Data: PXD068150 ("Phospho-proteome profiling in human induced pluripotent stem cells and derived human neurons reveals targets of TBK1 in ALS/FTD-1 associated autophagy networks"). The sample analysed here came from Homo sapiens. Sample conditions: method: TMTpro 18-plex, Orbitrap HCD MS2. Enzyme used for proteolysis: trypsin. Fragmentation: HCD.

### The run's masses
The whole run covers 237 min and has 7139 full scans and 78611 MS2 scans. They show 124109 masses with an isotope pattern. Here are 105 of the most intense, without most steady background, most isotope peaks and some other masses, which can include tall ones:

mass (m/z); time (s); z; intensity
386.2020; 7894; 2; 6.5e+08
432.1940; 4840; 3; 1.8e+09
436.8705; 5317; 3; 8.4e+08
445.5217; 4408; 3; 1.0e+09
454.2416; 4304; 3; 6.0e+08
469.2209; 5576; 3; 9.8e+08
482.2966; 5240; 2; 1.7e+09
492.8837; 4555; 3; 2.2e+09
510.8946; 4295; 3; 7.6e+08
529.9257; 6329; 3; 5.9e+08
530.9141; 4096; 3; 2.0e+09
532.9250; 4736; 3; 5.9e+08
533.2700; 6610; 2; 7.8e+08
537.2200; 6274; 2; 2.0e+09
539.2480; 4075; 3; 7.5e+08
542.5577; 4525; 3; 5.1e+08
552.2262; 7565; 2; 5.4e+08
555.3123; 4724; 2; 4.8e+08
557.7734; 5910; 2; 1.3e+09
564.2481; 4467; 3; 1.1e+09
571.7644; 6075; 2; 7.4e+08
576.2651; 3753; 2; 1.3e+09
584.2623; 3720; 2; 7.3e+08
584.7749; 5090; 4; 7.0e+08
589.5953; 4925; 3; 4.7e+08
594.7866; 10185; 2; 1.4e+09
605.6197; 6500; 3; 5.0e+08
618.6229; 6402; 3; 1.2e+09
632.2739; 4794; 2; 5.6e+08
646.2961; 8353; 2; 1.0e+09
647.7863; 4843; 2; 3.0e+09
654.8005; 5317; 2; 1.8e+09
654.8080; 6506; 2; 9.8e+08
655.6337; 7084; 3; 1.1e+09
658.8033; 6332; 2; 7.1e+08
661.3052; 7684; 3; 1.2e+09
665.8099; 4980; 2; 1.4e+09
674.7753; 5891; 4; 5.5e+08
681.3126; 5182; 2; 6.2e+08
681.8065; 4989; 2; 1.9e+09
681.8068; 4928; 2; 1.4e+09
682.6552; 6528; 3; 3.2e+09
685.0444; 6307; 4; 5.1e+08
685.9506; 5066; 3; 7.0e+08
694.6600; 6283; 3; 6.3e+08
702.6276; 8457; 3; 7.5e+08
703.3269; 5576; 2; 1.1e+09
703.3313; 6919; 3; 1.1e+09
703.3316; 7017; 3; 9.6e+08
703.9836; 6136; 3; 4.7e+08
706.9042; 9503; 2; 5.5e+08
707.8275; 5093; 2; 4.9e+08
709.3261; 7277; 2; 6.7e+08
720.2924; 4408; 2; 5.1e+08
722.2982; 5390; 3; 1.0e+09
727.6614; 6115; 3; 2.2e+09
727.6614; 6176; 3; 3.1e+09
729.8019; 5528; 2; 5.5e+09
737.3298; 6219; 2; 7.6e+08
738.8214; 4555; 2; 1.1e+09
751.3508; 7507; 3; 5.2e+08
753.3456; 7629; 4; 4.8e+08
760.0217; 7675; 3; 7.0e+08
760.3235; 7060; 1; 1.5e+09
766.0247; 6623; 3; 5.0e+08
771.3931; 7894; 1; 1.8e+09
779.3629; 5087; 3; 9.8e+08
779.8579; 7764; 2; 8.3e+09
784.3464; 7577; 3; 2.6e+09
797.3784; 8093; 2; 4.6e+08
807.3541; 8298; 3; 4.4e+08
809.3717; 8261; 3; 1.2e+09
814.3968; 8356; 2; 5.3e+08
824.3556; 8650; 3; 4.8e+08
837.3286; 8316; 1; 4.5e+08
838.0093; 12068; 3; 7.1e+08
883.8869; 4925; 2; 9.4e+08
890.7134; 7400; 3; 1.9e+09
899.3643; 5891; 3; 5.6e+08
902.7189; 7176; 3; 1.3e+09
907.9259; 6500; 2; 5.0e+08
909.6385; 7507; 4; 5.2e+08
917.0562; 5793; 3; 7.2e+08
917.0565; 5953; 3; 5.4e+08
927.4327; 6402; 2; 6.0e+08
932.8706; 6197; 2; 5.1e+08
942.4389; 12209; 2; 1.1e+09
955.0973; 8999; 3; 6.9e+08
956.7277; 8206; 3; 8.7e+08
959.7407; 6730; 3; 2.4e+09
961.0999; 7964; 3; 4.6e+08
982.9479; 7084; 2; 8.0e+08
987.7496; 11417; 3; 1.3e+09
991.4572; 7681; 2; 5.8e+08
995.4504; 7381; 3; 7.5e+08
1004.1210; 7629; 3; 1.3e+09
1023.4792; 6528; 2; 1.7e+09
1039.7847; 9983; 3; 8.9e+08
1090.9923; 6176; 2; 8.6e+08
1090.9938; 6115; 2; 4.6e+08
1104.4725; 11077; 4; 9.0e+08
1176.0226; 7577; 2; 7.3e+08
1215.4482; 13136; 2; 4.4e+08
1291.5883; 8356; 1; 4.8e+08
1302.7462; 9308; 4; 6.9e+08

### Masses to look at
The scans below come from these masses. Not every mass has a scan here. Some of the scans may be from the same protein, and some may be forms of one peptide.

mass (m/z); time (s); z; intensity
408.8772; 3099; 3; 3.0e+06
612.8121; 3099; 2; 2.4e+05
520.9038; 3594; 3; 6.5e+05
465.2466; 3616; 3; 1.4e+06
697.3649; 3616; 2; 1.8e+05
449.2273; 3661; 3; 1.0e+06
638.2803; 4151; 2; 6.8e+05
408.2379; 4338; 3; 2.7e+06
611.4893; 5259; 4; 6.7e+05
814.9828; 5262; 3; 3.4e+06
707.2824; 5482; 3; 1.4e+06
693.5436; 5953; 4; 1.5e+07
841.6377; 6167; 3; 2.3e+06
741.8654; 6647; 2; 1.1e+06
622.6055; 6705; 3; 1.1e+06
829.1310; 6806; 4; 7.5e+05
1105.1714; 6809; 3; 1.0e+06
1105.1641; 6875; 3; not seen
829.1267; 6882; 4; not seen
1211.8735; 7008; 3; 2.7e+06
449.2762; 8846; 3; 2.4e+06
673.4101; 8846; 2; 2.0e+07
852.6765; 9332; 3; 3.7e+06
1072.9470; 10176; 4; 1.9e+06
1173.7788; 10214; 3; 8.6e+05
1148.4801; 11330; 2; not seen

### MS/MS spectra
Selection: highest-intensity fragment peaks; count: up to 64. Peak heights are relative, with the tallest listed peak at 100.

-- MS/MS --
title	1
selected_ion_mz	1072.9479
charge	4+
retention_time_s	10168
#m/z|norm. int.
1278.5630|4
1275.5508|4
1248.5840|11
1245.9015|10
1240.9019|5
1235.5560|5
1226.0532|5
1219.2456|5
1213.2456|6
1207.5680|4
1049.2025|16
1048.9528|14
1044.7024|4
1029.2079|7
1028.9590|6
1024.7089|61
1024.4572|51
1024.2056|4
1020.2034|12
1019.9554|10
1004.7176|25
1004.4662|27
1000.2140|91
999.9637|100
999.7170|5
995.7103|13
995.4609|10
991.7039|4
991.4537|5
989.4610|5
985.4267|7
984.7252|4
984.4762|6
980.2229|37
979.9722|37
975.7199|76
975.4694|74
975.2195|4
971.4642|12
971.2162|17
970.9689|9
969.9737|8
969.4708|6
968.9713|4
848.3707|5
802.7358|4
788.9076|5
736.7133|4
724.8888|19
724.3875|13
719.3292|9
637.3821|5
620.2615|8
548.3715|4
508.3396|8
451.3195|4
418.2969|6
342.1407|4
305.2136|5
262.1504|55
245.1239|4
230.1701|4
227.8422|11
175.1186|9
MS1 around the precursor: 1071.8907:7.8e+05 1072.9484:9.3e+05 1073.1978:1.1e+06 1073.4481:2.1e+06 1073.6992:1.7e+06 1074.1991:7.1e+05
Peptide: [TMTpro]-LQGTTIREEDEYS[Phospho]ELRS[Phospho]ELS[Phospho]QS[Phospho]QHEVNEDSR, 0.40 or [TMTpro]-LQGTTIREEDEY[Phospho]SELRS[Phospho]ELS[Phospho]QS[Phospho]QHEVNEDSR, 0.10 or [TMTpro]-LQGTTIREEDEY[Phospho]S[Phospho]ELRS[Phospho]ELSQS[Phospho]QHEVNEDSR, 0.10 or [TMTpro]-LQGTTIREEDEY[Phospho]S[Phospho]ELRSELS[Phospho]QS[Phospho]QHEVNEDSR, 0.10 or another sequence or form, 0.30
Protein: Colorectal mutant cancer protein (MCC, P23508), if the peptide is right
Peaks accounted for under the best match: 175.12 (y1) | 245.12 (y2-NH3) | 262.15 (y2) | 305.21 (cleaved tag) | 418.30 (b1) | 620.26 (y5) | 719.33 (y6) | 724.39 (b10 2+) | 724.89 (b10 2+ M+1) | 788.91 (b11 2+) | 848.37 (y7) | 969.47 (b14-H3PO4 2+) | 969.97 (b14-H3PO4 2+ M+1) | 985.43 (y8)

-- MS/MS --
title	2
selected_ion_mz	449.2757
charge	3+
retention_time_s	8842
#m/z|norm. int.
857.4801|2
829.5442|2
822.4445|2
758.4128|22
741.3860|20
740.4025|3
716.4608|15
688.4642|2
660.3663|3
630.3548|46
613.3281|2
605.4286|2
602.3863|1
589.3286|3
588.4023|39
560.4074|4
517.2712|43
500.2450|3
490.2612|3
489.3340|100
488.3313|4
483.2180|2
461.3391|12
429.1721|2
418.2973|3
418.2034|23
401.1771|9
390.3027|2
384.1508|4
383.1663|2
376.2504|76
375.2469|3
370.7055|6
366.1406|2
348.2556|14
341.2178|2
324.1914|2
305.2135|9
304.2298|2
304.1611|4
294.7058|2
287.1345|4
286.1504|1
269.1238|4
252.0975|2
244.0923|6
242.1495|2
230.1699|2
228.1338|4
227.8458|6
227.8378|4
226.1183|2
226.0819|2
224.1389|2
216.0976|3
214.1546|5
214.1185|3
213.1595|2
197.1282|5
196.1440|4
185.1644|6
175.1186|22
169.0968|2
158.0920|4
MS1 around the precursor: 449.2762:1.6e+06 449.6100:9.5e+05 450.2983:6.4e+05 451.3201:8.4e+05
Peptide: [TMTpro]-AIVQLVNER, 0.99
Protein: Platelet-activating factor acetylhydrolase IB subunit alpha1 (PAFAH1B3, Q15102)
Peaks accounted for: 158.09 (y1-NH3) | 175.12 (y1) | 185.16 (int IV-CO) | 213.16 (int IV) | 214.12 (int VN) | 214.15 (int QL-CO) | 216.10 (int NE-CO) | 226.08 (int NE-H2O) | 228.13 (int VQ) | 242.15 (int QL) | 244.09 (int NE) | 286.15 (y2-H2O) | 287.13 (y2-NH3) | 304.16 (y2) | 305.21 (cleaved tag) | 324.19 (y8 3+) | 341.22 (int IVQ) | 348.26 (a1) | 370.71 (y6-H2O 2+) | 376.25 (b1) | 401.18 (y3-NH3) | 418.20 (y3) | 461.34 (a2) | 489.33 (b2) | 500.25 (y4-NH3) | 517.27 (y4) | 560.41 (a3) | 588.40 (b3) | 613.33 (y5-NH3) | 630.35 (y5) | 688.46 (a4) | 716.46 (b4) | 740.40 (y6-H2O) | 741.39 (y6-NH3) | 758.41 (y6) | 829.54 (b5) | 857.48 (y7)

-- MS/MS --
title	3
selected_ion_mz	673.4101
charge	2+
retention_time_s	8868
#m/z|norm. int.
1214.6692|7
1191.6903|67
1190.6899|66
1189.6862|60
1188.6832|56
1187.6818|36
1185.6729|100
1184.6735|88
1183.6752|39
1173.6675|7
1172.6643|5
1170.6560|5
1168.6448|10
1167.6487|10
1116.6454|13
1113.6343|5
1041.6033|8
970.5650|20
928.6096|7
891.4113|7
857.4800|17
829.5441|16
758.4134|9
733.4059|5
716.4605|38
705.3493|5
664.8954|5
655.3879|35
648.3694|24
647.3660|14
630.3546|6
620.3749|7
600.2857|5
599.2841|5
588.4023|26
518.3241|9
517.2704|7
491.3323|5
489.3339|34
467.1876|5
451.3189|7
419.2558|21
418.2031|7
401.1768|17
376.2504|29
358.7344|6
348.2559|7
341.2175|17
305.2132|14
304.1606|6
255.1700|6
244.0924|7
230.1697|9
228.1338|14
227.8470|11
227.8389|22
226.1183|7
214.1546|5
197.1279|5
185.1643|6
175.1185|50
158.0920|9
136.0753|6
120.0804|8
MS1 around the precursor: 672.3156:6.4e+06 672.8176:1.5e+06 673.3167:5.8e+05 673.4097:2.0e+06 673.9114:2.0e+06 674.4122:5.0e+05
The same neutral mass as scan 2, in a different charge state and at about the same time. The peaks in common include that scan's b5, y1, y2, y3, y4, y5, y6 and y7.
Peptide: [TMTpro]-AIVQLVNER, 0.99
Protein: Platelet-activating factor acetylhydrolase IB subunit alpha1 (PAFAH1B3, Q15102)
Peaks accounted for: 158.09 (y1-NH3) | 175.12 (y1) | 304.16 (y2) | 305.21 (cleaved tag) | 341.22 (int IVQ) | 348.26 (a1) | 376.25 (b1) | 401.18 (y3-NH3) | 418.20 (y3) | 489.33 (b2) | 517.27 (y4) | 588.40 (b3) | 630.35 (y5) | 664.90 (precursor-NH3 2+) | 716.46 (b4) | 758.41 (y6) | 829.54 (b5) | 857.48 (y7) | 928.61 (b6) | 970.57 (y8)

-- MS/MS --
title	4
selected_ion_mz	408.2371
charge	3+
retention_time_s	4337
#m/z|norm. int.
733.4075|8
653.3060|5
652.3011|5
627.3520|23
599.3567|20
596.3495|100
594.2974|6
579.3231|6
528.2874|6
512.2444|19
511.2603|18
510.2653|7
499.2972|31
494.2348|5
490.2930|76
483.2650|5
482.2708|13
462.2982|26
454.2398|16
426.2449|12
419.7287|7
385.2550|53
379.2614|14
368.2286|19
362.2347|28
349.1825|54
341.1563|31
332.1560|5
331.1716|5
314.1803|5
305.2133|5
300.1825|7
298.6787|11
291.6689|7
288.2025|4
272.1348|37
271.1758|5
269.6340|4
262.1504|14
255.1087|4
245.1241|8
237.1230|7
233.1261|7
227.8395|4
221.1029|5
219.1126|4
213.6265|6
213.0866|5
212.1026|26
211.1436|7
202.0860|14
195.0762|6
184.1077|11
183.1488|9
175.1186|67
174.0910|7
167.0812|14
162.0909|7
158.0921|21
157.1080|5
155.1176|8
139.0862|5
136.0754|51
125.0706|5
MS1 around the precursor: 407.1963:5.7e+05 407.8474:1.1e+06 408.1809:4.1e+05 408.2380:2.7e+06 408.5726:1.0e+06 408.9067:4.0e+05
Peptide: [TMTpro]-GQHPNPLR, 0.99
Protein: Platelet-activating factor acetylhydrolase IB subunit alpha1 (PAFAH1B3, Q15102)
Peaks accounted for: 157.11 (y1-H2O) | 158.09 (y1-NH3) | 175.12 (y1) | 183.15 (int PL-CO) | 184.11 (int PN-CO) | 211.14 (int PL) | 212.10 (int PN) | 271.18 (y2-NH3) | 288.20 (y2) | 298.68 (y5 2+) | 305.21 (cleaved tag) | 314.18 (b3 2+) | 362.23 (b1) | 368.23 (y3-NH3) | 385.26 (y3) | 419.73 (b5 2+) | 462.30 (a2) | 482.27 (y4-NH3) | 490.29 (b2) | 499.30 (y4) | 579.32 (y5-NH3) | 596.35 (y5) | 599.36 (a3) | 627.35 (b3) | 733.41 (y6)

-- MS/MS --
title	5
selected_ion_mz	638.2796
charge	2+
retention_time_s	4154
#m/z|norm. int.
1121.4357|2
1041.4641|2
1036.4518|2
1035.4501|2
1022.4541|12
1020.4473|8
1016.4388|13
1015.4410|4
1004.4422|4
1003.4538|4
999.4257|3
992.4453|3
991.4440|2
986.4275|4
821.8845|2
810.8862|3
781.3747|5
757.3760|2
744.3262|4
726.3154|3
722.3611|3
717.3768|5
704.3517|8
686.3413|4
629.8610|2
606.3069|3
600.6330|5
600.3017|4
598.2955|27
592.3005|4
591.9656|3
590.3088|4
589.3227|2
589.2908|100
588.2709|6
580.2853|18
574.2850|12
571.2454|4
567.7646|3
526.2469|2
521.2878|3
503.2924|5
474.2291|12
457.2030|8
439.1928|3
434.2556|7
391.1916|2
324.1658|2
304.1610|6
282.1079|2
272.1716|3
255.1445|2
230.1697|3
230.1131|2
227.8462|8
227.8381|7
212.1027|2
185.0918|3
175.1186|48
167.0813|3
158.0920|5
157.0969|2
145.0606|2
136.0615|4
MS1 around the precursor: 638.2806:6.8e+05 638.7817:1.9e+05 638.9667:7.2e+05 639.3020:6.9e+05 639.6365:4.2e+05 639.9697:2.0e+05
Peptide: [TMTpro]-ESS[Phospho]NPSDR, 0.90
Protein: RNA-binding motif protein, X-linked 2 (RBMX2, Q9Y388)
Peaks accounted for: 157.10 (int PS-CO) | 158.09 (y1-NH3) | 167.08 (int PS-H2O) | 175.12 (y1) | 185.09 (int PS) | 212.10 (int NP) | 434.26 (b1) | 457.20 (y4-NH3) | 474.23 (y4) | 521.29 (b2) | 571.25 (y5-NH3) | 588.27 (y5) | 589.29 (precursor-H3PO4 2+) | 590.31 (b3-H3PO4) | 704.35 (b4-H3PO4) | 744.33 (y7-H3PO4) | 1003.45 (b7-H3PO4)

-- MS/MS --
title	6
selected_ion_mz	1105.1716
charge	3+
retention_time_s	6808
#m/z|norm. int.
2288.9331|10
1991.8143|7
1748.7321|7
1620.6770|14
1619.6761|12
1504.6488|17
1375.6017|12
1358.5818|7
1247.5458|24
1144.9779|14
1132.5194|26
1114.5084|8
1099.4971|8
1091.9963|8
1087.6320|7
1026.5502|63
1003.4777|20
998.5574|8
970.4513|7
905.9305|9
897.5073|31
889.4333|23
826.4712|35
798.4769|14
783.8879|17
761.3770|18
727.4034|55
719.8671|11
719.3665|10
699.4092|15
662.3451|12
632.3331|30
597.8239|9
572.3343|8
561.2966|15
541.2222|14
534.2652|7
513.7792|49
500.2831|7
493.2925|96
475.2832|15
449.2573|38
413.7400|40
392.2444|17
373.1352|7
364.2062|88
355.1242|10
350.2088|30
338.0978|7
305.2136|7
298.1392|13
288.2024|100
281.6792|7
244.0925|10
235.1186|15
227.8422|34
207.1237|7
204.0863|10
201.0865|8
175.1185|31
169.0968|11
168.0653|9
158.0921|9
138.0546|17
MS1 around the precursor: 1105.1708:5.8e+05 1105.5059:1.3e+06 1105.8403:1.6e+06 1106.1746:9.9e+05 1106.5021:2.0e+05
Peptide: [TMTpro]-STPHVAEPAENEQDEQDENGAEASADLR, 0.99
Protein: Moesin (MSN, P26038)
Peaks accounted for: 158.09 (y1-NH3) | 169.10 (int PA) | 175.12 (y1) | 201.09 (int AE) | 207.12 (int PH-CO) | 235.12 (int PH) | 244.09 (int EN) | 288.20 (y2) | 298.14 (int AEP) | 305.21 (cleaved tag) | 355.12 (int ENE-H2O) | 364.21 (b4 2+) | 373.14 (int ENE) | 392.24 (b1) | 413.74 (b5 2+) | 449.26 (b6 2+) | 475.28 (b2-H2O) | 493.29 (b2) | 513.78 (b7 2+) | 534.27 (int PHVAE) | 541.22 (int PAENE) | 561.30 (y5) | 572.33 (b3-H2O) | 597.82 (b9 2+) | 632.33 (y6) | 662.35 (b10 2+) | 699.41 (a4) | 719.37 (b11 2+) | 719.87 (b11 2+ M+1) | 727.40 (b4) | 761.38 (y7) | 783.89 (b12 2+) | 798.48 (a5) | 826.47 (b5) | 889.43 (y9) | 897.51 (b6) | 998.56 (a7) | 1003.48 (y10) | 1026.55 (b7) | 1099.50 (precursor-NH3 3+) | 1114.51 (y11-H2O) | 1132.52 (y11) | 1247.55 (y12) | 1358.58 (y13-NH3) | 1375.60 (y13) | 1504.65 (y14) | 1619.68 (y15) | 1620.68 (y15 M+1)

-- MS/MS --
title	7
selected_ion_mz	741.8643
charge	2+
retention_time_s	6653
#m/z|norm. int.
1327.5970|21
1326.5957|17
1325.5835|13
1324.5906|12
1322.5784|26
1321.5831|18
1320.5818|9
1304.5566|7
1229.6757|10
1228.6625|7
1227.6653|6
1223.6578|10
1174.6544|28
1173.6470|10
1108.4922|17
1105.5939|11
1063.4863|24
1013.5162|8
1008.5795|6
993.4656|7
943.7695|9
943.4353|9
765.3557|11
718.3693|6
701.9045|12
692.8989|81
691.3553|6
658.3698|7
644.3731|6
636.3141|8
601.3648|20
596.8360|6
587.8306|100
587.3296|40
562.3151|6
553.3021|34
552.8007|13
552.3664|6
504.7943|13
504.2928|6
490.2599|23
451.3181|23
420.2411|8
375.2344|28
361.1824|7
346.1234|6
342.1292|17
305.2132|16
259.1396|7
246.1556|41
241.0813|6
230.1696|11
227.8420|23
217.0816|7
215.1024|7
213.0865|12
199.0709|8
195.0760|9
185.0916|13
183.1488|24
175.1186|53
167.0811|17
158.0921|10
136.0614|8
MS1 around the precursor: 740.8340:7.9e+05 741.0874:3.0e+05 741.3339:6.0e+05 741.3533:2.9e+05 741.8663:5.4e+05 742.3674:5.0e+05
Peptide: [TMTpro]-DSEEIDDVTR, 0.99
Protein: RNA-binding motif protein, X-linked 2 (RBMX2, Q9Y388)
Peaks accounted for: 158.09 (y1-NH3) | 175.12 (y1) | 259.14 (y2-NH3) | 305.21 (cleaved tag) | 375.23 (y3) | 420.24 (b1) | 490.26 (y4) | 636.31 (b3) | 718.37 (y6) | 765.36 (b4) | 993.47 (b6) | 1063.49 (y9) | 1108.49 (b7)

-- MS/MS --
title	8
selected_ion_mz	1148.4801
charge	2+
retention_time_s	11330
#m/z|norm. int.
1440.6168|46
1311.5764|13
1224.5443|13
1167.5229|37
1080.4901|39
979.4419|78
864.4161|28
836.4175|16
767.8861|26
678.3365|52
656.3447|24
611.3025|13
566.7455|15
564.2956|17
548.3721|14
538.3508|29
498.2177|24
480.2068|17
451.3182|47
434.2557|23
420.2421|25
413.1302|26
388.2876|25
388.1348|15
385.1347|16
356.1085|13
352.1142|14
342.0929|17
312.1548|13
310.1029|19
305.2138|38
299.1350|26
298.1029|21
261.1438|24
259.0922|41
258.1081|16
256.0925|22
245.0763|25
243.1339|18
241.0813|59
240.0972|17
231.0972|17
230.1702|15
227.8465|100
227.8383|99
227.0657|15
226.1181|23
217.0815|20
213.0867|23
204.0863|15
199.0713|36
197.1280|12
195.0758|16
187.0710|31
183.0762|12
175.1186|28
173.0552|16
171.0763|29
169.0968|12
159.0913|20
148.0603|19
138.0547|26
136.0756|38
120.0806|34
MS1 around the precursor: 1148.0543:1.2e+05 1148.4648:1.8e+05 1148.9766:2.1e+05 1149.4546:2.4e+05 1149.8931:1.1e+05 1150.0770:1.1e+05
Peptide: [TMTpro]-DSGNWDTSGSELS[Phospho]EGELE, 0.99
Protein: Pre-mRNA-processing factor 40 homolog A (PRPF40A, O75400)
Peaks accounted for: 148.06 (y1) | 159.09 (immonium W) | 243.13 (y2-H2O) | 261.14 (y2) | 305.21 (cleaved tag) | 420.24 (b1) | 564.30 (b3) | 678.34 (b4) | 836.42 (a5) | 864.42 (b5) | 979.44 (b6) | 1080.49 (b7) | 1167.52 (b8) | 1224.54 (b9) | 1311.58 (b10) | 1440.62 (b11)

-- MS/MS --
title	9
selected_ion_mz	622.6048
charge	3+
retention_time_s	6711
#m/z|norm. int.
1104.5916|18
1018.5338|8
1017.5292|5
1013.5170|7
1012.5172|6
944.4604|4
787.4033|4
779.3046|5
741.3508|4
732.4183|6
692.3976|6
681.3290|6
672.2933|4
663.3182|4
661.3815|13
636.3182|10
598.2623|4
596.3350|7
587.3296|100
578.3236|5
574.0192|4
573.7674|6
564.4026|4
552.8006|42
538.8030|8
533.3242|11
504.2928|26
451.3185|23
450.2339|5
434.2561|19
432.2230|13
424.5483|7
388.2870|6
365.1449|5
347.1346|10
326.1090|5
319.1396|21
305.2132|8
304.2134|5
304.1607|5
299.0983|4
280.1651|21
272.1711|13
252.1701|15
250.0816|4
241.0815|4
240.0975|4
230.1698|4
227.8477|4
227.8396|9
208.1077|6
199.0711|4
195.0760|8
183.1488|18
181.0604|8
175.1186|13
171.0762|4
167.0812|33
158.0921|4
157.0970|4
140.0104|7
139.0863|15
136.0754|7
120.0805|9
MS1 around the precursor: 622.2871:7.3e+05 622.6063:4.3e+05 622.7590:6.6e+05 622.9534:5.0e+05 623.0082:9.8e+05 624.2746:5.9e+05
Peptide: [TMTpro]-EVQAEQPSSS[Phospho]S[Phospho]PR, 0.25 or [TMTpro]-EVQAEQPSS[Phospho]SS[Phospho]PR, 0.20 or [TMTpro]-EVQAEQPS[Phospho]SSS[Phospho]PR, 0.20 or [TMTpro]-EVQAEQPS[Phospho]S[Phospho]SSPR, 0.10 or another sequence or form, 0.25
Protein: RNA-binding motif protein, X-linked 2 (RBMX2, Q9Y388), if the peptide is right
Peaks accounted for under the best match: 158.09 (y1-NH3) | 175.12 (y1) | 272.17 (y2) | 305.21 (cleaved tag) | 434.26 (b1) | 533.32 (b2) | 661.38 (b3) | 732.42 (b4) | 779.30 (y7-H3PO4)

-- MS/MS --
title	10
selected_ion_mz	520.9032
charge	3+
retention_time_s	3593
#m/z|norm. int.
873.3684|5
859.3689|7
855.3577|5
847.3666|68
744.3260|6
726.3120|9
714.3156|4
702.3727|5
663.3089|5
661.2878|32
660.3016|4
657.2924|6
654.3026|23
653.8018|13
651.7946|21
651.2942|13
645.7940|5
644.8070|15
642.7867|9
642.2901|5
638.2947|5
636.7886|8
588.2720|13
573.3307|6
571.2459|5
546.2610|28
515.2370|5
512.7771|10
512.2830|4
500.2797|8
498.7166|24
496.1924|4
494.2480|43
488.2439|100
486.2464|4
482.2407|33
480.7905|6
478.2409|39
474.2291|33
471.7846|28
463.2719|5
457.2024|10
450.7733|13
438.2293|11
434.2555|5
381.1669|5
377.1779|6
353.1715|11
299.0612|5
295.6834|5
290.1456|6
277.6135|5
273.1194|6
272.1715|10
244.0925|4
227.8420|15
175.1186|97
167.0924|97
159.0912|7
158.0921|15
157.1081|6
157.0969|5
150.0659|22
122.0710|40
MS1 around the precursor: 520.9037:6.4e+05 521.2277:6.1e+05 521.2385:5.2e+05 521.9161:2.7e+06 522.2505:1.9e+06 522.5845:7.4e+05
Compared with scan 5, this peptide measures about 285.14 Da heavier. The peaks in common include that scan's b1, y1, y4 and y5.
Peptide: [TMTpro]-ERESS[Phospho]NPSDR, 0.85 or [TMTpro]-ERES[Phospho]SNPSDR, 0.10
Protein: RNA-binding motif protein, X-linked 2 (RBMX2, Q9Y388)
Peaks accounted for under the best match: 157.11 (y1-H2O) | 158.09 (y1-NH3) | 175.12 (y1) | 273.12 (y2-NH3) | 290.15 (y2) | 295.68 (b2 2+) | 377.18 (y3) | 434.26 (b1) | 438.23 (b5-H3PO4 2+) | 457.20 (y4-NH3) | 474.23 (y4) | 488.24 (precursor-H3PO4 3+) | 571.25 (y5-NH3) | 573.33 (b2-NH3) | 588.27 (y5) | 644.81 (b9-H3PO4 2+) | 657.29 (y6-H3PO4) | 702.37 (b3-NH3) | 744.33 (y7-H3PO4) | 873.37 (y8-H3PO4)

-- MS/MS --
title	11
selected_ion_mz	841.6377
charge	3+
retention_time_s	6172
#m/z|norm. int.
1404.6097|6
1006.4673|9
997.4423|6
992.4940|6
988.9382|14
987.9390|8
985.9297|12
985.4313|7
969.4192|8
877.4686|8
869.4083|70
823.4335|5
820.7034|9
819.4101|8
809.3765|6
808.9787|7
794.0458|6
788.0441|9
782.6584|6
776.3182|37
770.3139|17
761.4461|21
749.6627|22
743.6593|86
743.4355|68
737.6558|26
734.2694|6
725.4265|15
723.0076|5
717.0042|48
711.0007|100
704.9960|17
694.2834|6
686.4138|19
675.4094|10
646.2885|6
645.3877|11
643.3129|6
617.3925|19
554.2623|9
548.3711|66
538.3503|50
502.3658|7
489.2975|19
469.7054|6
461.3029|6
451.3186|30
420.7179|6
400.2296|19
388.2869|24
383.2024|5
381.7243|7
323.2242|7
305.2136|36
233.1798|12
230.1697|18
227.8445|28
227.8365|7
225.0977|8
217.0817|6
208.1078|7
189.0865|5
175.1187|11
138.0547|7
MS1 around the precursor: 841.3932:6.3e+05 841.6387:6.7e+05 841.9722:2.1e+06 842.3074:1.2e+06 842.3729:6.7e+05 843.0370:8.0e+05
Peptide: [TMTpro]-S[Phospho]RS[Phospho]GS[Phospho]DS[Phospho]DDDDSHSK[TMTpro], 0.35 or another sequence or form, 0.65
Protein: Pre-mRNA-processing factor 40 homolog A (PRPF40A, O75400), if the peptide is right
Peaks accounted for: 305.21 (cleaved tag) | 381.72 (y4 2+) | 451.32 (y1) | 538.35 (y2) | 554.26 (y7 2+) | 646.29 (y9-H3PO4 2+) | 675.41 (y3) | 808.98 (precursor-H3PO4 3+) | 877.47 (y5) | 992.49 (y6)

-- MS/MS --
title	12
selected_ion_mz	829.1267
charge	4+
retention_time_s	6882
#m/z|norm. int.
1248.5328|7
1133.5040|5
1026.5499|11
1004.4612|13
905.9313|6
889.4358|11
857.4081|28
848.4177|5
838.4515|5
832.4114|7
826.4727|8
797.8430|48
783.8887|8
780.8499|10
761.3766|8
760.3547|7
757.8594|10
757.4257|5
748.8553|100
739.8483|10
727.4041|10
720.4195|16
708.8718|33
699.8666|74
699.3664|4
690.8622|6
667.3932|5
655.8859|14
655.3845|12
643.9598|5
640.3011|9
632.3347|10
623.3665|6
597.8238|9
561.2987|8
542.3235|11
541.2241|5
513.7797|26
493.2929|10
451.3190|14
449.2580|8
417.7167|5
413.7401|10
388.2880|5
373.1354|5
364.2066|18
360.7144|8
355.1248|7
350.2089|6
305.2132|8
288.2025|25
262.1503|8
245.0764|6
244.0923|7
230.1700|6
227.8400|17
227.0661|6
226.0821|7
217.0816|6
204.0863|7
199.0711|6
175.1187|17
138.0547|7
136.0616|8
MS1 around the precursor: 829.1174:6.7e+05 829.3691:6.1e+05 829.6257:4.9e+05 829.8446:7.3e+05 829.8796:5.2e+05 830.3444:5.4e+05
The same neutral mass as scan 6, in a different charge state. The peaks in common include scan 6's b9 2+, b12 2+, y1, y2, y5, y6, y7 and y9.
Peptide: [TMTpro]-STPHVAEPAENEQDEQDENGAEASADLR, 0.99
Protein: Moesin (MSN, P26038)
Peaks accounted for: 175.12 (y1) | 288.20 (y2) | 305.21 (cleaved tag) | 355.12 (int ENE-H2O) | 364.21 (b4 2+) | 373.14 (int ENE) | 413.74 (b5 2+) | 449.26 (b6 2+) | 493.29 (b2) | 513.78 (b7 2+) | 541.22 (int PAENE) | 561.30 (y5) | 597.82 (b9 2+) | 632.33 (y6) | 727.40 (b4) | 761.38 (y7) | 783.89 (b12 2+) | 826.47 (b5) | 832.41 (y8) | 889.44 (y9) | 1026.55 (b7)

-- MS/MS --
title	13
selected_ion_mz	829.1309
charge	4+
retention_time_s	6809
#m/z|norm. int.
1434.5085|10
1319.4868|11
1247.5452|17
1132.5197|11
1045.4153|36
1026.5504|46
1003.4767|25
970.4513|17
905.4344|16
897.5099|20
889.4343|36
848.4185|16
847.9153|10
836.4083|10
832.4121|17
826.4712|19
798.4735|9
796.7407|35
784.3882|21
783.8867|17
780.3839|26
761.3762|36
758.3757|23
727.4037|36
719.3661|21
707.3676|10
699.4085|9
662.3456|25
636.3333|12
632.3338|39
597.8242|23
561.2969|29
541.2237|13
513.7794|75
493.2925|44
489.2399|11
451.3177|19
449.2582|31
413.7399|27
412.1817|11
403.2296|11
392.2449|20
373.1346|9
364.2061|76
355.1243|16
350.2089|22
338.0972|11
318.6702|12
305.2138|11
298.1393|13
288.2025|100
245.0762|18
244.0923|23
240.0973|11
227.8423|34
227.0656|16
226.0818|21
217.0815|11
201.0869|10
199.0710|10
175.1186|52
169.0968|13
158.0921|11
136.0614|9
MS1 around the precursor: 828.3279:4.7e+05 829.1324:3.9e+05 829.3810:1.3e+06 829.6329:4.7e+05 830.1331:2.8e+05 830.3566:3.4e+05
The same neutral mass as scan 6, at another charge and at about the same time. Recurring here: that scan's y2, y5, y6, y7, y9, y10, y11 and y12.
Peptide: [TMTpro]-STPHVAEPAENEQDEQDENGAEASADLR, 0.99
Protein: Moesin (MSN, P26038)
Peaks accounted for: 158.09 (y1-NH3) | 169.10 (int PA) | 175.12 (y1) | 201.09 (int AE) | 217.08 (int DE-CO) | 226.08 (int EN-H2O) | 227.07 (int DE-H2O) | 244.09 (int EN) | 245.08 (int DE) | 288.20 (y2) | 298.14 (int AEP) | 305.21 (cleaved tag) | 355.12 (int ENE-H2O) | 364.21 (b4 2+) | 373.13 (int ENE) | 392.24 (b1) | 403.23 (y3) | 412.18 (int PAEN) | 413.74 (b5 2+) | 449.26 (b6 2+) | 493.29 (b2) | 513.78 (b7 2+) | 541.22 (int PAENE) | 561.30 (y5) | 597.82 (b9 2+) | 632.33 (y6) | 662.35 (b10 2+) | 699.41 (a4) | 719.37 (b11 2+) | 727.40 (b4) | 761.38 (y7) | 783.89 (b12 2+) | 784.39 (b12 2+ M+1) | 798.47 (a5) | 826.47 (b5) | 832.41 (y8) | 847.92 (b13 2+) | 848.42 (b13 2+ M+1) | 889.43 (y9) | 897.51 (b6) | 905.43 (b14 2+) | 1003.48 (y10) | 1026.55 (b7) | 1132.52 (y11) | 1247.55 (y12)

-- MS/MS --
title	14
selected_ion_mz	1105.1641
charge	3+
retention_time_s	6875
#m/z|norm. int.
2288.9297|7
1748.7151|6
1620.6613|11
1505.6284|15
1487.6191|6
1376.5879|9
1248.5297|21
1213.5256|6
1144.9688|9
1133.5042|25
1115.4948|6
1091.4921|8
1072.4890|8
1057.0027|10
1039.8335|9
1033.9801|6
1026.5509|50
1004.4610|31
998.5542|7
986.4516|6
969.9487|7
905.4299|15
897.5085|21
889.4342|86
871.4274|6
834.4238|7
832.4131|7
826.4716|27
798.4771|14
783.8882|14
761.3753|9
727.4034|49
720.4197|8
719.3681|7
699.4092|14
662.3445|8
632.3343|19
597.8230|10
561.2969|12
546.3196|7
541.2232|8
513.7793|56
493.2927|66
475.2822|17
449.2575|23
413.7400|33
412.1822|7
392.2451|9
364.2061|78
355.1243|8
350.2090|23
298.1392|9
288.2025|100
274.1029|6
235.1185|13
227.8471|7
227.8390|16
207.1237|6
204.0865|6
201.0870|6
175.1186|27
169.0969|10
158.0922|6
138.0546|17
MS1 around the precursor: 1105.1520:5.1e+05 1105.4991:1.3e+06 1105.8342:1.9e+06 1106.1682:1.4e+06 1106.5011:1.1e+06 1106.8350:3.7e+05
Same neutral mass as scan 12, in a different charge state and at about the same time. Recurring here: scan 12's b12 2+, y1, y2, y5, y6, y7, y8 and y9.
Peptide: [TMTpro]-STPHVAEPAENEQDEQDENGAEASADLR, 0.90
Protein: Moesin (MSN, P26038)
Peaks accounted for: 158.09 (y1-NH3) | 169.10 (int PA) | 175.12 (y1) | 201.09 (int AE) | 207.12 (int PH-CO) | 235.12 (int PH) | 274.10 (int SAD) | 288.20 (y2) | 298.14 (int AEP) | 364.21 (b4 2+) | 392.25 (b1) | 412.18 (int PAEN) | 413.74 (b5 2+) | 449.26 (b6 2+) | 475.28 (b2-H2O) | 493.29 (b2) | 513.78 (b7 2+) | 541.22 (int PAENE) | 561.30 (y5) | 597.82 (b9 2+) | 632.33 (y6) | 662.34 (b10 2+) | 699.41 (a4) | 719.37 (b11 2+) | 727.40 (b4) | 761.38 (y7) | 783.89 (b12 2+) | 798.48 (a5) | 826.47 (b5) | 832.41 (y8) | 871.43 (y9-H2O) | 889.43 (y9) | 897.51 (b6) | 905.43 (b14 2+) | 969.95 (b15 2+) | 986.45 (y10-NH3) | 998.55 (a7) | 1026.55 (b7) | 1033.98 (b16 2+) | 1091.49 (b17 2+) | 1115.49 (y11-NH3) | 1487.62 (y14-NH3)

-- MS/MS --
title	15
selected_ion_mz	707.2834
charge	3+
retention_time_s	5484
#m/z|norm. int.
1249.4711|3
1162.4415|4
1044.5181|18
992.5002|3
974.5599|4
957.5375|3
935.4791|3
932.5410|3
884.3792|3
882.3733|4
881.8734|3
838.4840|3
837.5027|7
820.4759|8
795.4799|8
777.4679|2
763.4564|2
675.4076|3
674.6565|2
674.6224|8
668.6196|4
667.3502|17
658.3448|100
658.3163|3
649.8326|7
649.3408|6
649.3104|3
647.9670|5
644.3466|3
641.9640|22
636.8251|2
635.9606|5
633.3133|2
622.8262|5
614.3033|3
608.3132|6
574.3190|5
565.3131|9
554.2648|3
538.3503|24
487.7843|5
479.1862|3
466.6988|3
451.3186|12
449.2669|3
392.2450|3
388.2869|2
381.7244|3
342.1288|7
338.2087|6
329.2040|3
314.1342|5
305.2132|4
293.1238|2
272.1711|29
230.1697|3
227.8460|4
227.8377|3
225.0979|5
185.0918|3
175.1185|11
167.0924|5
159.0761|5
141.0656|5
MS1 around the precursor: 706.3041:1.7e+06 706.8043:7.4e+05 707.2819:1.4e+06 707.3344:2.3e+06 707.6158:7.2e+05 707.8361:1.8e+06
Peptide: [TMTpro]-SGS[Phospho]DS[Phospho]DDDDSHSK[TMTpro], 0.98
Protein: Pre-mRNA-processing factor 40 homolog A (PRPF40A, O75400)
Peaks accounted for: 305.21 (cleaved tag) | 329.20 (y3-H2O 2+) | 338.21 (y3 2+) | 381.72 (y4 2+) | 392.25 (b1) | 449.27 (b2) | 451.32 (y1) | 538.35 (y2) | 554.26 (y7 2+) | 633.31 (b4-H3PO4) | 674.62 (precursor-H3PO4 3+) | 675.41 (y3) | 992.50 (y6)

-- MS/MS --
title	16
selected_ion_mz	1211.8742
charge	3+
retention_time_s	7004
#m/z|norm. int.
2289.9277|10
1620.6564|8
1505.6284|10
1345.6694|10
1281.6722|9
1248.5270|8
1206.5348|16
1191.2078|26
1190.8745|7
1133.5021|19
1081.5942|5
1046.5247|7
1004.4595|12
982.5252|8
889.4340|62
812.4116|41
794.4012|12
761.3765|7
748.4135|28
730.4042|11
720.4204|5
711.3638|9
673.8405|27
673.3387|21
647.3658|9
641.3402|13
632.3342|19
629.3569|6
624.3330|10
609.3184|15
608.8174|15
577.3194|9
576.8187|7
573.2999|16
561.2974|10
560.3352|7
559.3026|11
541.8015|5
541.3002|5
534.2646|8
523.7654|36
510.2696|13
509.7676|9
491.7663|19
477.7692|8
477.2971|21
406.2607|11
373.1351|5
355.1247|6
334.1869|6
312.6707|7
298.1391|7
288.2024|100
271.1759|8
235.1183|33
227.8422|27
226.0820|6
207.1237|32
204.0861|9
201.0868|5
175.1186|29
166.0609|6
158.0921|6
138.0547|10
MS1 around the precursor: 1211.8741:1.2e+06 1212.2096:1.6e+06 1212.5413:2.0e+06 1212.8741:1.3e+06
Relative to scan 13, the neutral mass is about 320.11 Da heavier. Shared peaks include that scan's y1, y2, y5, y6, y7 and y9.
Peptide: [TMTpro]-TAM[Oxidation]STPHVAEPAENEQDEQDEN[Deamidated]GAEASADLR, 0.99
Protein: Moesin (MSN, P26038)
Peaks accounted for: 158.09 (y1-NH3) | 175.12 (y1) | 201.09 (int AE) | 207.12 (int PH-CO) | 235.12 (int PH) | 271.18 (y2-NH3) | 288.20 (y2) | 298.14 (int AEP) | 334.19 (int PHV) | 355.12 (int ENE-H2O) | 373.14 (int ENE) | 406.26 (b1) | 477.30 (b2) | 523.77 (b7 2+) | 534.26 (int PHVAE) | 560.34 (b3-CH4SO) | 561.30 (y5) | 573.30 (b8 2+) | 608.82 (b9 2+) | 609.32 (b9 2+ M+1) | 624.33 (b3) | 632.33 (y6) | 647.37 (b4-CH4SO) | 673.34 (b10 2+) | 673.84 (b10 2+ M+1) | 711.36 (b4) | 748.41 (b5-CH4SO) | 761.38 (y7) | 794.40 (b5-H2O) | 812.41 (b5) | 889.43 (y9) | 982.53 (b7-CH4SO) | 1004.46 (y10) | 1046.52 (b7) | 1081.59 (b8-CH4SO) | 1133.50 (y11) | 1248.53 (y12) | 1281.67 (b10-CH4SO) | 1345.67 (b10) | 1505.63 (y14) | 1620.66 (y15)

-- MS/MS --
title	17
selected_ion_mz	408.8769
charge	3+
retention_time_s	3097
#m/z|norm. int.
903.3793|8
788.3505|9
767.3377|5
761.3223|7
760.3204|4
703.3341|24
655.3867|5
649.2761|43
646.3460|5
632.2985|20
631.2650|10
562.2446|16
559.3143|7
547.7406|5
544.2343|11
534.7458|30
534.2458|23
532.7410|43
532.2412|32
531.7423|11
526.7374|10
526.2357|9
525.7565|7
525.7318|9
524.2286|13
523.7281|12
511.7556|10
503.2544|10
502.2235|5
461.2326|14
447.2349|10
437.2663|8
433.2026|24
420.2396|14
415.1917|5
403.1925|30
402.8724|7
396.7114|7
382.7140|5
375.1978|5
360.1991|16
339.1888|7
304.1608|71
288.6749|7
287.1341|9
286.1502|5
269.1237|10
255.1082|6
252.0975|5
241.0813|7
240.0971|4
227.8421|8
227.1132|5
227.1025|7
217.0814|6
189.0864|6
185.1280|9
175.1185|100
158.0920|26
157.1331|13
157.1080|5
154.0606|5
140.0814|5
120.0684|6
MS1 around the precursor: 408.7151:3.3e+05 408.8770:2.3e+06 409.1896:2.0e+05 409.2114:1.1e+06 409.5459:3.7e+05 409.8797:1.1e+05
Peptide: [TMTpro]-DRSEEER, 0.99
Protein: Moesin (MSN, P26038)
Peaks accounted for: 157.11 (y1-H2O) | 158.09 (y1-NH3) | 175.12 (y1) | 189.09 (int SE-CO) | 217.08 (int SE) | 286.15 (y2-H2O) | 287.13 (y2-NH3) | 288.67 (b2 2+) | 304.16 (y2) | 396.71 (b4 2+) | 402.87 (precursor-H2O 3+) | 403.19 (y6 2+) | 415.19 (y3-H2O) | 420.24 (b1) | 433.20 (y3) | 461.23 (b5 2+) | 502.22 (int RSEE) | 525.76 (b6 2+) | 544.23 (y4-H2O) | 559.31 (b2-NH3) | 562.24 (y4) | 631.27 (y5-H2O) | 646.35 (b3-NH3) | 649.28 (y5) | 788.35 (y6-NH3)

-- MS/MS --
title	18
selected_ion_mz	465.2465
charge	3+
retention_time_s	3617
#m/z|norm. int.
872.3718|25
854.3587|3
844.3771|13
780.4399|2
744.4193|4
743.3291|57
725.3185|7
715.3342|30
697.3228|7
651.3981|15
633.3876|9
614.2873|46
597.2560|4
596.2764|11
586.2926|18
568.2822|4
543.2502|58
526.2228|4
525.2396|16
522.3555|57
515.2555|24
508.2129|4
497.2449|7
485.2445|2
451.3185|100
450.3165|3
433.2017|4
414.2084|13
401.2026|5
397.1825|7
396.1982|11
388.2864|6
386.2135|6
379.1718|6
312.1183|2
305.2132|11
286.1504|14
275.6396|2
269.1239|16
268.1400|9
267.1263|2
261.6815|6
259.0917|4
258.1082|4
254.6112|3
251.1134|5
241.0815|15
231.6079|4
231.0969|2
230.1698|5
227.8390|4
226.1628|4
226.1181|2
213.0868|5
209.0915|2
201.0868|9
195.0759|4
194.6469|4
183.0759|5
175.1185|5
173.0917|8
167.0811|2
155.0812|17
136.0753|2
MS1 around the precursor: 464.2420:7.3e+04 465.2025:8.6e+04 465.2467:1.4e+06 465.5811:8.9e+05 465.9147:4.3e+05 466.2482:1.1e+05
Peptide: ERQEAEEAK[TMTpro], 0.99
Protein: Moesin (MSN, P26038)
Peaks accounted for: 173.09 (int EA-CO) | 183.08 (int EA-H2O) | 201.09 (int EA) | 226.16 (y1 2+) | 231.10 (int EE-CO) | 241.08 (int EE-H2O) | 258.11 (int QE) | 259.09 (int EE) | 261.68 (y2 2+) | 268.14 (b2-H2O) | 269.12 (b2-NH3) | 286.15 (b2) | 305.21 (cleaved tag) | 386.21 (a3) | 396.20 (b3-H2O) | 397.18 (b3-NH3) | 414.21 (b3) | 451.32 (y1) | 485.24 (int RQEA) | 515.26 (a4) | 522.36 (y2) | 525.24 (b4-H2O) | 526.22 (b4-NH3) | 543.25 (b4) | 586.29 (a5) | 596.28 (b5-H2O) | 597.26 (b5-NH3) | 614.29 (b5) | 633.39 (y3-H2O) | 651.40 (y3) | 715.33 (a6) | 725.32 (b6-H2O) | 743.33 (b6) | 780.44 (y4) | 844.38 (a7) | 854.36 (b7-H2O) | 872.37 (b7)

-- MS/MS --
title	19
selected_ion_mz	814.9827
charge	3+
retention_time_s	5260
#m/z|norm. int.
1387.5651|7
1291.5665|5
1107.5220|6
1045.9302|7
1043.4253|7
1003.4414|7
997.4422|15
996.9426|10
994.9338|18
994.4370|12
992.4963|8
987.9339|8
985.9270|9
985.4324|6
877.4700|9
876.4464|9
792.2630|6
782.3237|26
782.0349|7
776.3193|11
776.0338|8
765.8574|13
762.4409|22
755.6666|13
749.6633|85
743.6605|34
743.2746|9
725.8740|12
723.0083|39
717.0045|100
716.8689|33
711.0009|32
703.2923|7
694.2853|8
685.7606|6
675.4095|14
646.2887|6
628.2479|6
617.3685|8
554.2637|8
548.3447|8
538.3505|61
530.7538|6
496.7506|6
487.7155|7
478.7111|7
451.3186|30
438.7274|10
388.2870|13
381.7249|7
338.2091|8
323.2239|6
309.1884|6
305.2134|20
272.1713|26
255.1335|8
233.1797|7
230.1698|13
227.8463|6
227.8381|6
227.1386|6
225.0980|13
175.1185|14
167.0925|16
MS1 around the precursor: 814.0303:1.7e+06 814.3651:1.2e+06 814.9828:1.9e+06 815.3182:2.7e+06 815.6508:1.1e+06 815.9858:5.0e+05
Relative to scan 15, the neutral mass is about 323.10 Da heavier. Recurring here: scan 15's y1, y2, y3, y3 2+, y4 2+, y6 and y7 2+.
Peptide: [TMTpro]-SRS[Phospho]GS[Phospho]DS[Phospho]DDDDSHSK[TMTpro], 0.90 or [TMTpro]-S[Phospho]RSGS[Phospho]DS[Phospho]DDDDSHSK[TMTpro], 0.05
Protein: Pre-mRNA-processing factor 40 homolog A (PRPF40A, O75400)
Peaks accounted for under the best match: 305.21 (cleaved tag) | 309.19 (b3-H3PO4 2+) | 338.21 (y3 2+) | 381.72 (y4 2+) | 451.32 (y1) | 478.71 (b6-H3PO4 2+) | 496.75 (y6 2+) | 538.35 (y2) | 548.34 (b2) | 554.26 (y7 2+) | 617.37 (b3-H3PO4) | 646.29 (y9-H3PO4 2+) | 675.41 (y3) | 762.44 (y4) | 782.32 (precursor-H3PO4 3+) | 792.26 (b11-H3PO4 2+) | 877.47 (y5) | 992.50 (y6) | 1107.52 (y7) | 1291.57 (y9-H3PO4)

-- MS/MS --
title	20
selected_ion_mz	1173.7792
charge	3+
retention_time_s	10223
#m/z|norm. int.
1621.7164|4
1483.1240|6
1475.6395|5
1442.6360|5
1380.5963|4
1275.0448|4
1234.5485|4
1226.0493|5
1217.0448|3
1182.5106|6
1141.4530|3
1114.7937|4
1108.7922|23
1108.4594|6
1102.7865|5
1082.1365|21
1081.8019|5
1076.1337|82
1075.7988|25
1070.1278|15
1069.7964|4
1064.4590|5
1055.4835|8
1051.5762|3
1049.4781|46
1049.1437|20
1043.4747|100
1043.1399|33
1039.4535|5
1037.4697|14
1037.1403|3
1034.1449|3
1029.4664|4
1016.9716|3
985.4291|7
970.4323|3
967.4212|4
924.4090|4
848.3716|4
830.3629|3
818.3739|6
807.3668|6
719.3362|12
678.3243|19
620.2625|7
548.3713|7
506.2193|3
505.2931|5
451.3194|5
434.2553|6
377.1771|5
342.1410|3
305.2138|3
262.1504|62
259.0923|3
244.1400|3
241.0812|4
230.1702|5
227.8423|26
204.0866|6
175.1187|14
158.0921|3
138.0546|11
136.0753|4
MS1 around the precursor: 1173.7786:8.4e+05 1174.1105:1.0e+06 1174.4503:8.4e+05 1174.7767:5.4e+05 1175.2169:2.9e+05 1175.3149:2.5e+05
Peptide: [TMTpro]-EEDEYS[Phospho]ELRS[Phospho]ELS[Phospho]QS[Phospho]QHEVNEDSR, 0.95
Protein: Colorectal mutant cancer protein (MCC, P23508)
Peaks accounted for: 136.08 (immonium Y) | 158.09 (y1-NH3) | 175.12 (y1) | 244.14 (y2-H2O) | 262.15 (y2) | 305.21 (cleaved tag) | 377.18 (y3) | 434.26 (b1) | 506.22 (y4) | 620.26 (y5) | 678.32 (b3) | 719.34 (y6) | 807.37 (b4) | 830.36 (y7-H2O) | 848.37 (y7) | 967.42 (y8-H2O) | 970.43 (b5) | 985.43 (y8) | 1039.45 (b6-H3PO4) | 1182.51 (y10-H3PO4)

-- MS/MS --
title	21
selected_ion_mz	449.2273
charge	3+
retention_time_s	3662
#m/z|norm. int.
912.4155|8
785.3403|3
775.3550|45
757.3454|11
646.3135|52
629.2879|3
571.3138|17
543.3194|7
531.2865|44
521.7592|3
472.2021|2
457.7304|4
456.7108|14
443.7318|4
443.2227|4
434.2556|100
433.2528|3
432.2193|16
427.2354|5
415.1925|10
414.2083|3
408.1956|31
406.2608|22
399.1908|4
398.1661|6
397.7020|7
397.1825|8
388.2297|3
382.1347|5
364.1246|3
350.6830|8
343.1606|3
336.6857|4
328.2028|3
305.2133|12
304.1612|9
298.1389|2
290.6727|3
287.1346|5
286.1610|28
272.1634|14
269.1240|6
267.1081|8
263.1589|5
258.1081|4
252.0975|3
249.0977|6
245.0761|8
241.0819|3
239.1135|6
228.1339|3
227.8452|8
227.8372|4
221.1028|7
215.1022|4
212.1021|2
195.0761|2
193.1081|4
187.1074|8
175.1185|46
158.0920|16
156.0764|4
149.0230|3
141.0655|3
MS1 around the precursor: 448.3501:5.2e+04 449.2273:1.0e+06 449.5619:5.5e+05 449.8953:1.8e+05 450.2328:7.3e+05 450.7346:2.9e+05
Peptide: [TMTpro]-EHEDVQER, 0.99
Protein: Colorectal mutant cancer protein (MCC, P23508)
Peaks accounted for: 158.09 (y1-NH3) | 175.12 (y1) | 187.11 (int DV-CO) | 215.10 (int DV) | 228.13 (int VQ) | 239.11 (int HE-CO) | 245.08 (int ED) | 249.10 (int HE-H2O) | 258.11 (int QE) | 267.11 (int HE) | 286.16 (b2 2+) | 287.13 (y2-NH3) | 304.16 (y2) | 305.21 (cleaved tag) | 343.16 (int DVQ) | 350.68 (b3 2+) | 364.12 (int HED-H2O) | 382.13 (int HED) | 399.19 (b4-H2O 2+) | 406.26 (a1) | 408.20 (b4 2+) | 414.21 (y3-H2O) | 415.19 (y3-NH3) | 432.22 (y3) | 434.26 (b1) | 443.22 (precursor-H2O 3+) | 456.71 (y7 2+) | 457.73 (b5 2+) | 472.20 (int EDVQ) | 521.76 (b6 2+) | 531.29 (y4) | 543.32 (a2) | 571.31 (b2) | 629.29 (y5-NH3) | 646.31 (y5) | 757.35 (y6-H2O) | 775.36 (y6) | 912.42 (y7)

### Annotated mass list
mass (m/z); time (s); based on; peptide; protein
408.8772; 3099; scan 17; [TMTpro]-DRSEEER; MSN
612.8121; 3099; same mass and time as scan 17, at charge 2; [TMTpro]-DRSEEER; MSN
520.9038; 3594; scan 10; [TMTpro]-ERESS[Phospho]NPSDR (site uncertain); RBMX2
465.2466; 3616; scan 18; ERQEAEEAK[TMTpro]; MSN
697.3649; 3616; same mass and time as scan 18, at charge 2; ERQEAEEAK[TMTpro]; MSN
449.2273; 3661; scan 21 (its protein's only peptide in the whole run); [TMTpro]-EHEDVQER; MCC (rests on one peptide)
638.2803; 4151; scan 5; [TMTpro]-ESS[Phospho]NPSDR; RBMX2
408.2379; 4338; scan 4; [TMTpro]-GQHPNPLR; PAFAH1B3
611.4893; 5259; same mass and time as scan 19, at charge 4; [TMTpro]-SRS[Phospho]GS[Phospho]DS[Phospho]DDDDSHSK[TMTpro] (site uncertain); PRPF40A
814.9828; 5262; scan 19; [TMTpro]-SRS[Phospho]GS[Phospho]DS[Phospho]DDDDSHSK[TMTpro] (site uncertain); PRPF40A
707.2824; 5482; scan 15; [TMTpro]-SGS[Phospho]DS[Phospho]DDDDSHSK[TMTpro]; PRPF40A
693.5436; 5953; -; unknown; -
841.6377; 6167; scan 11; [TMTpro]-S[Phospho]RS[Phospho]GS[Phospho]DS[Phospho]DDDDSHSK[TMTpro] (only a guess); PRPF40A, if the peptide is right
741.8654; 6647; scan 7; [TMTpro]-DSEEIDDVTR; RBMX2
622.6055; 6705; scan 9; [TMTpro]-EVQAEQPSSS[Phospho]S[Phospho]PR (only a guess); RBMX2, if the peptide is right
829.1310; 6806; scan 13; [TMTpro]-STPHVAEPAENEQDEQDENGAEASADLR; MSN
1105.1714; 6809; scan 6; [TMTpro]-STPHVAEPAENEQDEQDENGAEASADLR; MSN
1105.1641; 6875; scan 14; [TMTpro]-STPHVAEPAENEQDEQDENGAEASADLR; MSN
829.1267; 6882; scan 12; [TMTpro]-STPHVAEPAENEQDEQDENGAEASADLR; MSN
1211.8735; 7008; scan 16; [TMTpro]-TAM[Oxidation]STPHVAEPAENEQDEQDEN[Deamidated]GAEASADLR; MSN
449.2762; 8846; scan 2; [TMTpro]-AIVQLVNER; PAFAH1B3
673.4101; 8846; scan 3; [TMTpro]-AIVQLVNER; PAFAH1B3
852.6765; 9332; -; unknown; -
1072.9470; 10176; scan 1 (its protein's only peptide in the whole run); [TMTpro]-LQGTTIREEDEYS[Phospho]ELRS[Phospho]ELS[Phospho]QS[Phospho]QHEVNEDSR (only a guess); MCC, if the peptide is right (rests on one peptide)
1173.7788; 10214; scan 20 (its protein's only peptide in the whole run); [TMTpro]-EEDEYS[Phospho]ELRS[Phospho]ELS[Phospho]QS[Phospho]QHEVNEDSR; MCC (rests on one peptide)
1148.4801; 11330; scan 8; [TMTpro]-DSGNWDTSGSELS[Phospho]EGELE; PRPF40A

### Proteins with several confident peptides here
- Scans 2, 3 and 4: 2 peptides of Platelet-activating factor acetylhydrolase IB subunit alpha1 (PAFAH1B3, Q15102). These scans cover residues 119-127 and 142-149 of its 231 residues.
- Scans 5, 7 and 10: 3 peptides of RNA-binding motif protein, X-linked 2 (RBMX2, Q9Y388). These scans cover residues 120-129 and 310-319 of its 322 residues. Scan 9 may belong here too.
- Scans 6, 12, 13, 14, 16, 17 and 18: 4 peptides of Moesin (MSN, P26038). These scans cover residues 392-400, 465-495 and 502-508 of its 577 residues.
- Scans 8, 15 and 19: 3 peptides of Pre-mRNA-processing factor 40 homolog A (PRPF40A, O75400). These scans cover residues 828-842 and 926-943 of its 957 residues. Scan 11 may belong here too.
- Scans 20 and 21: 2 peptides of Colorectal mutant cancer protein (MCC, P23508). These scans cover residues 66-73 and 106-129 of its 829 residues. Scan 1 may belong here too.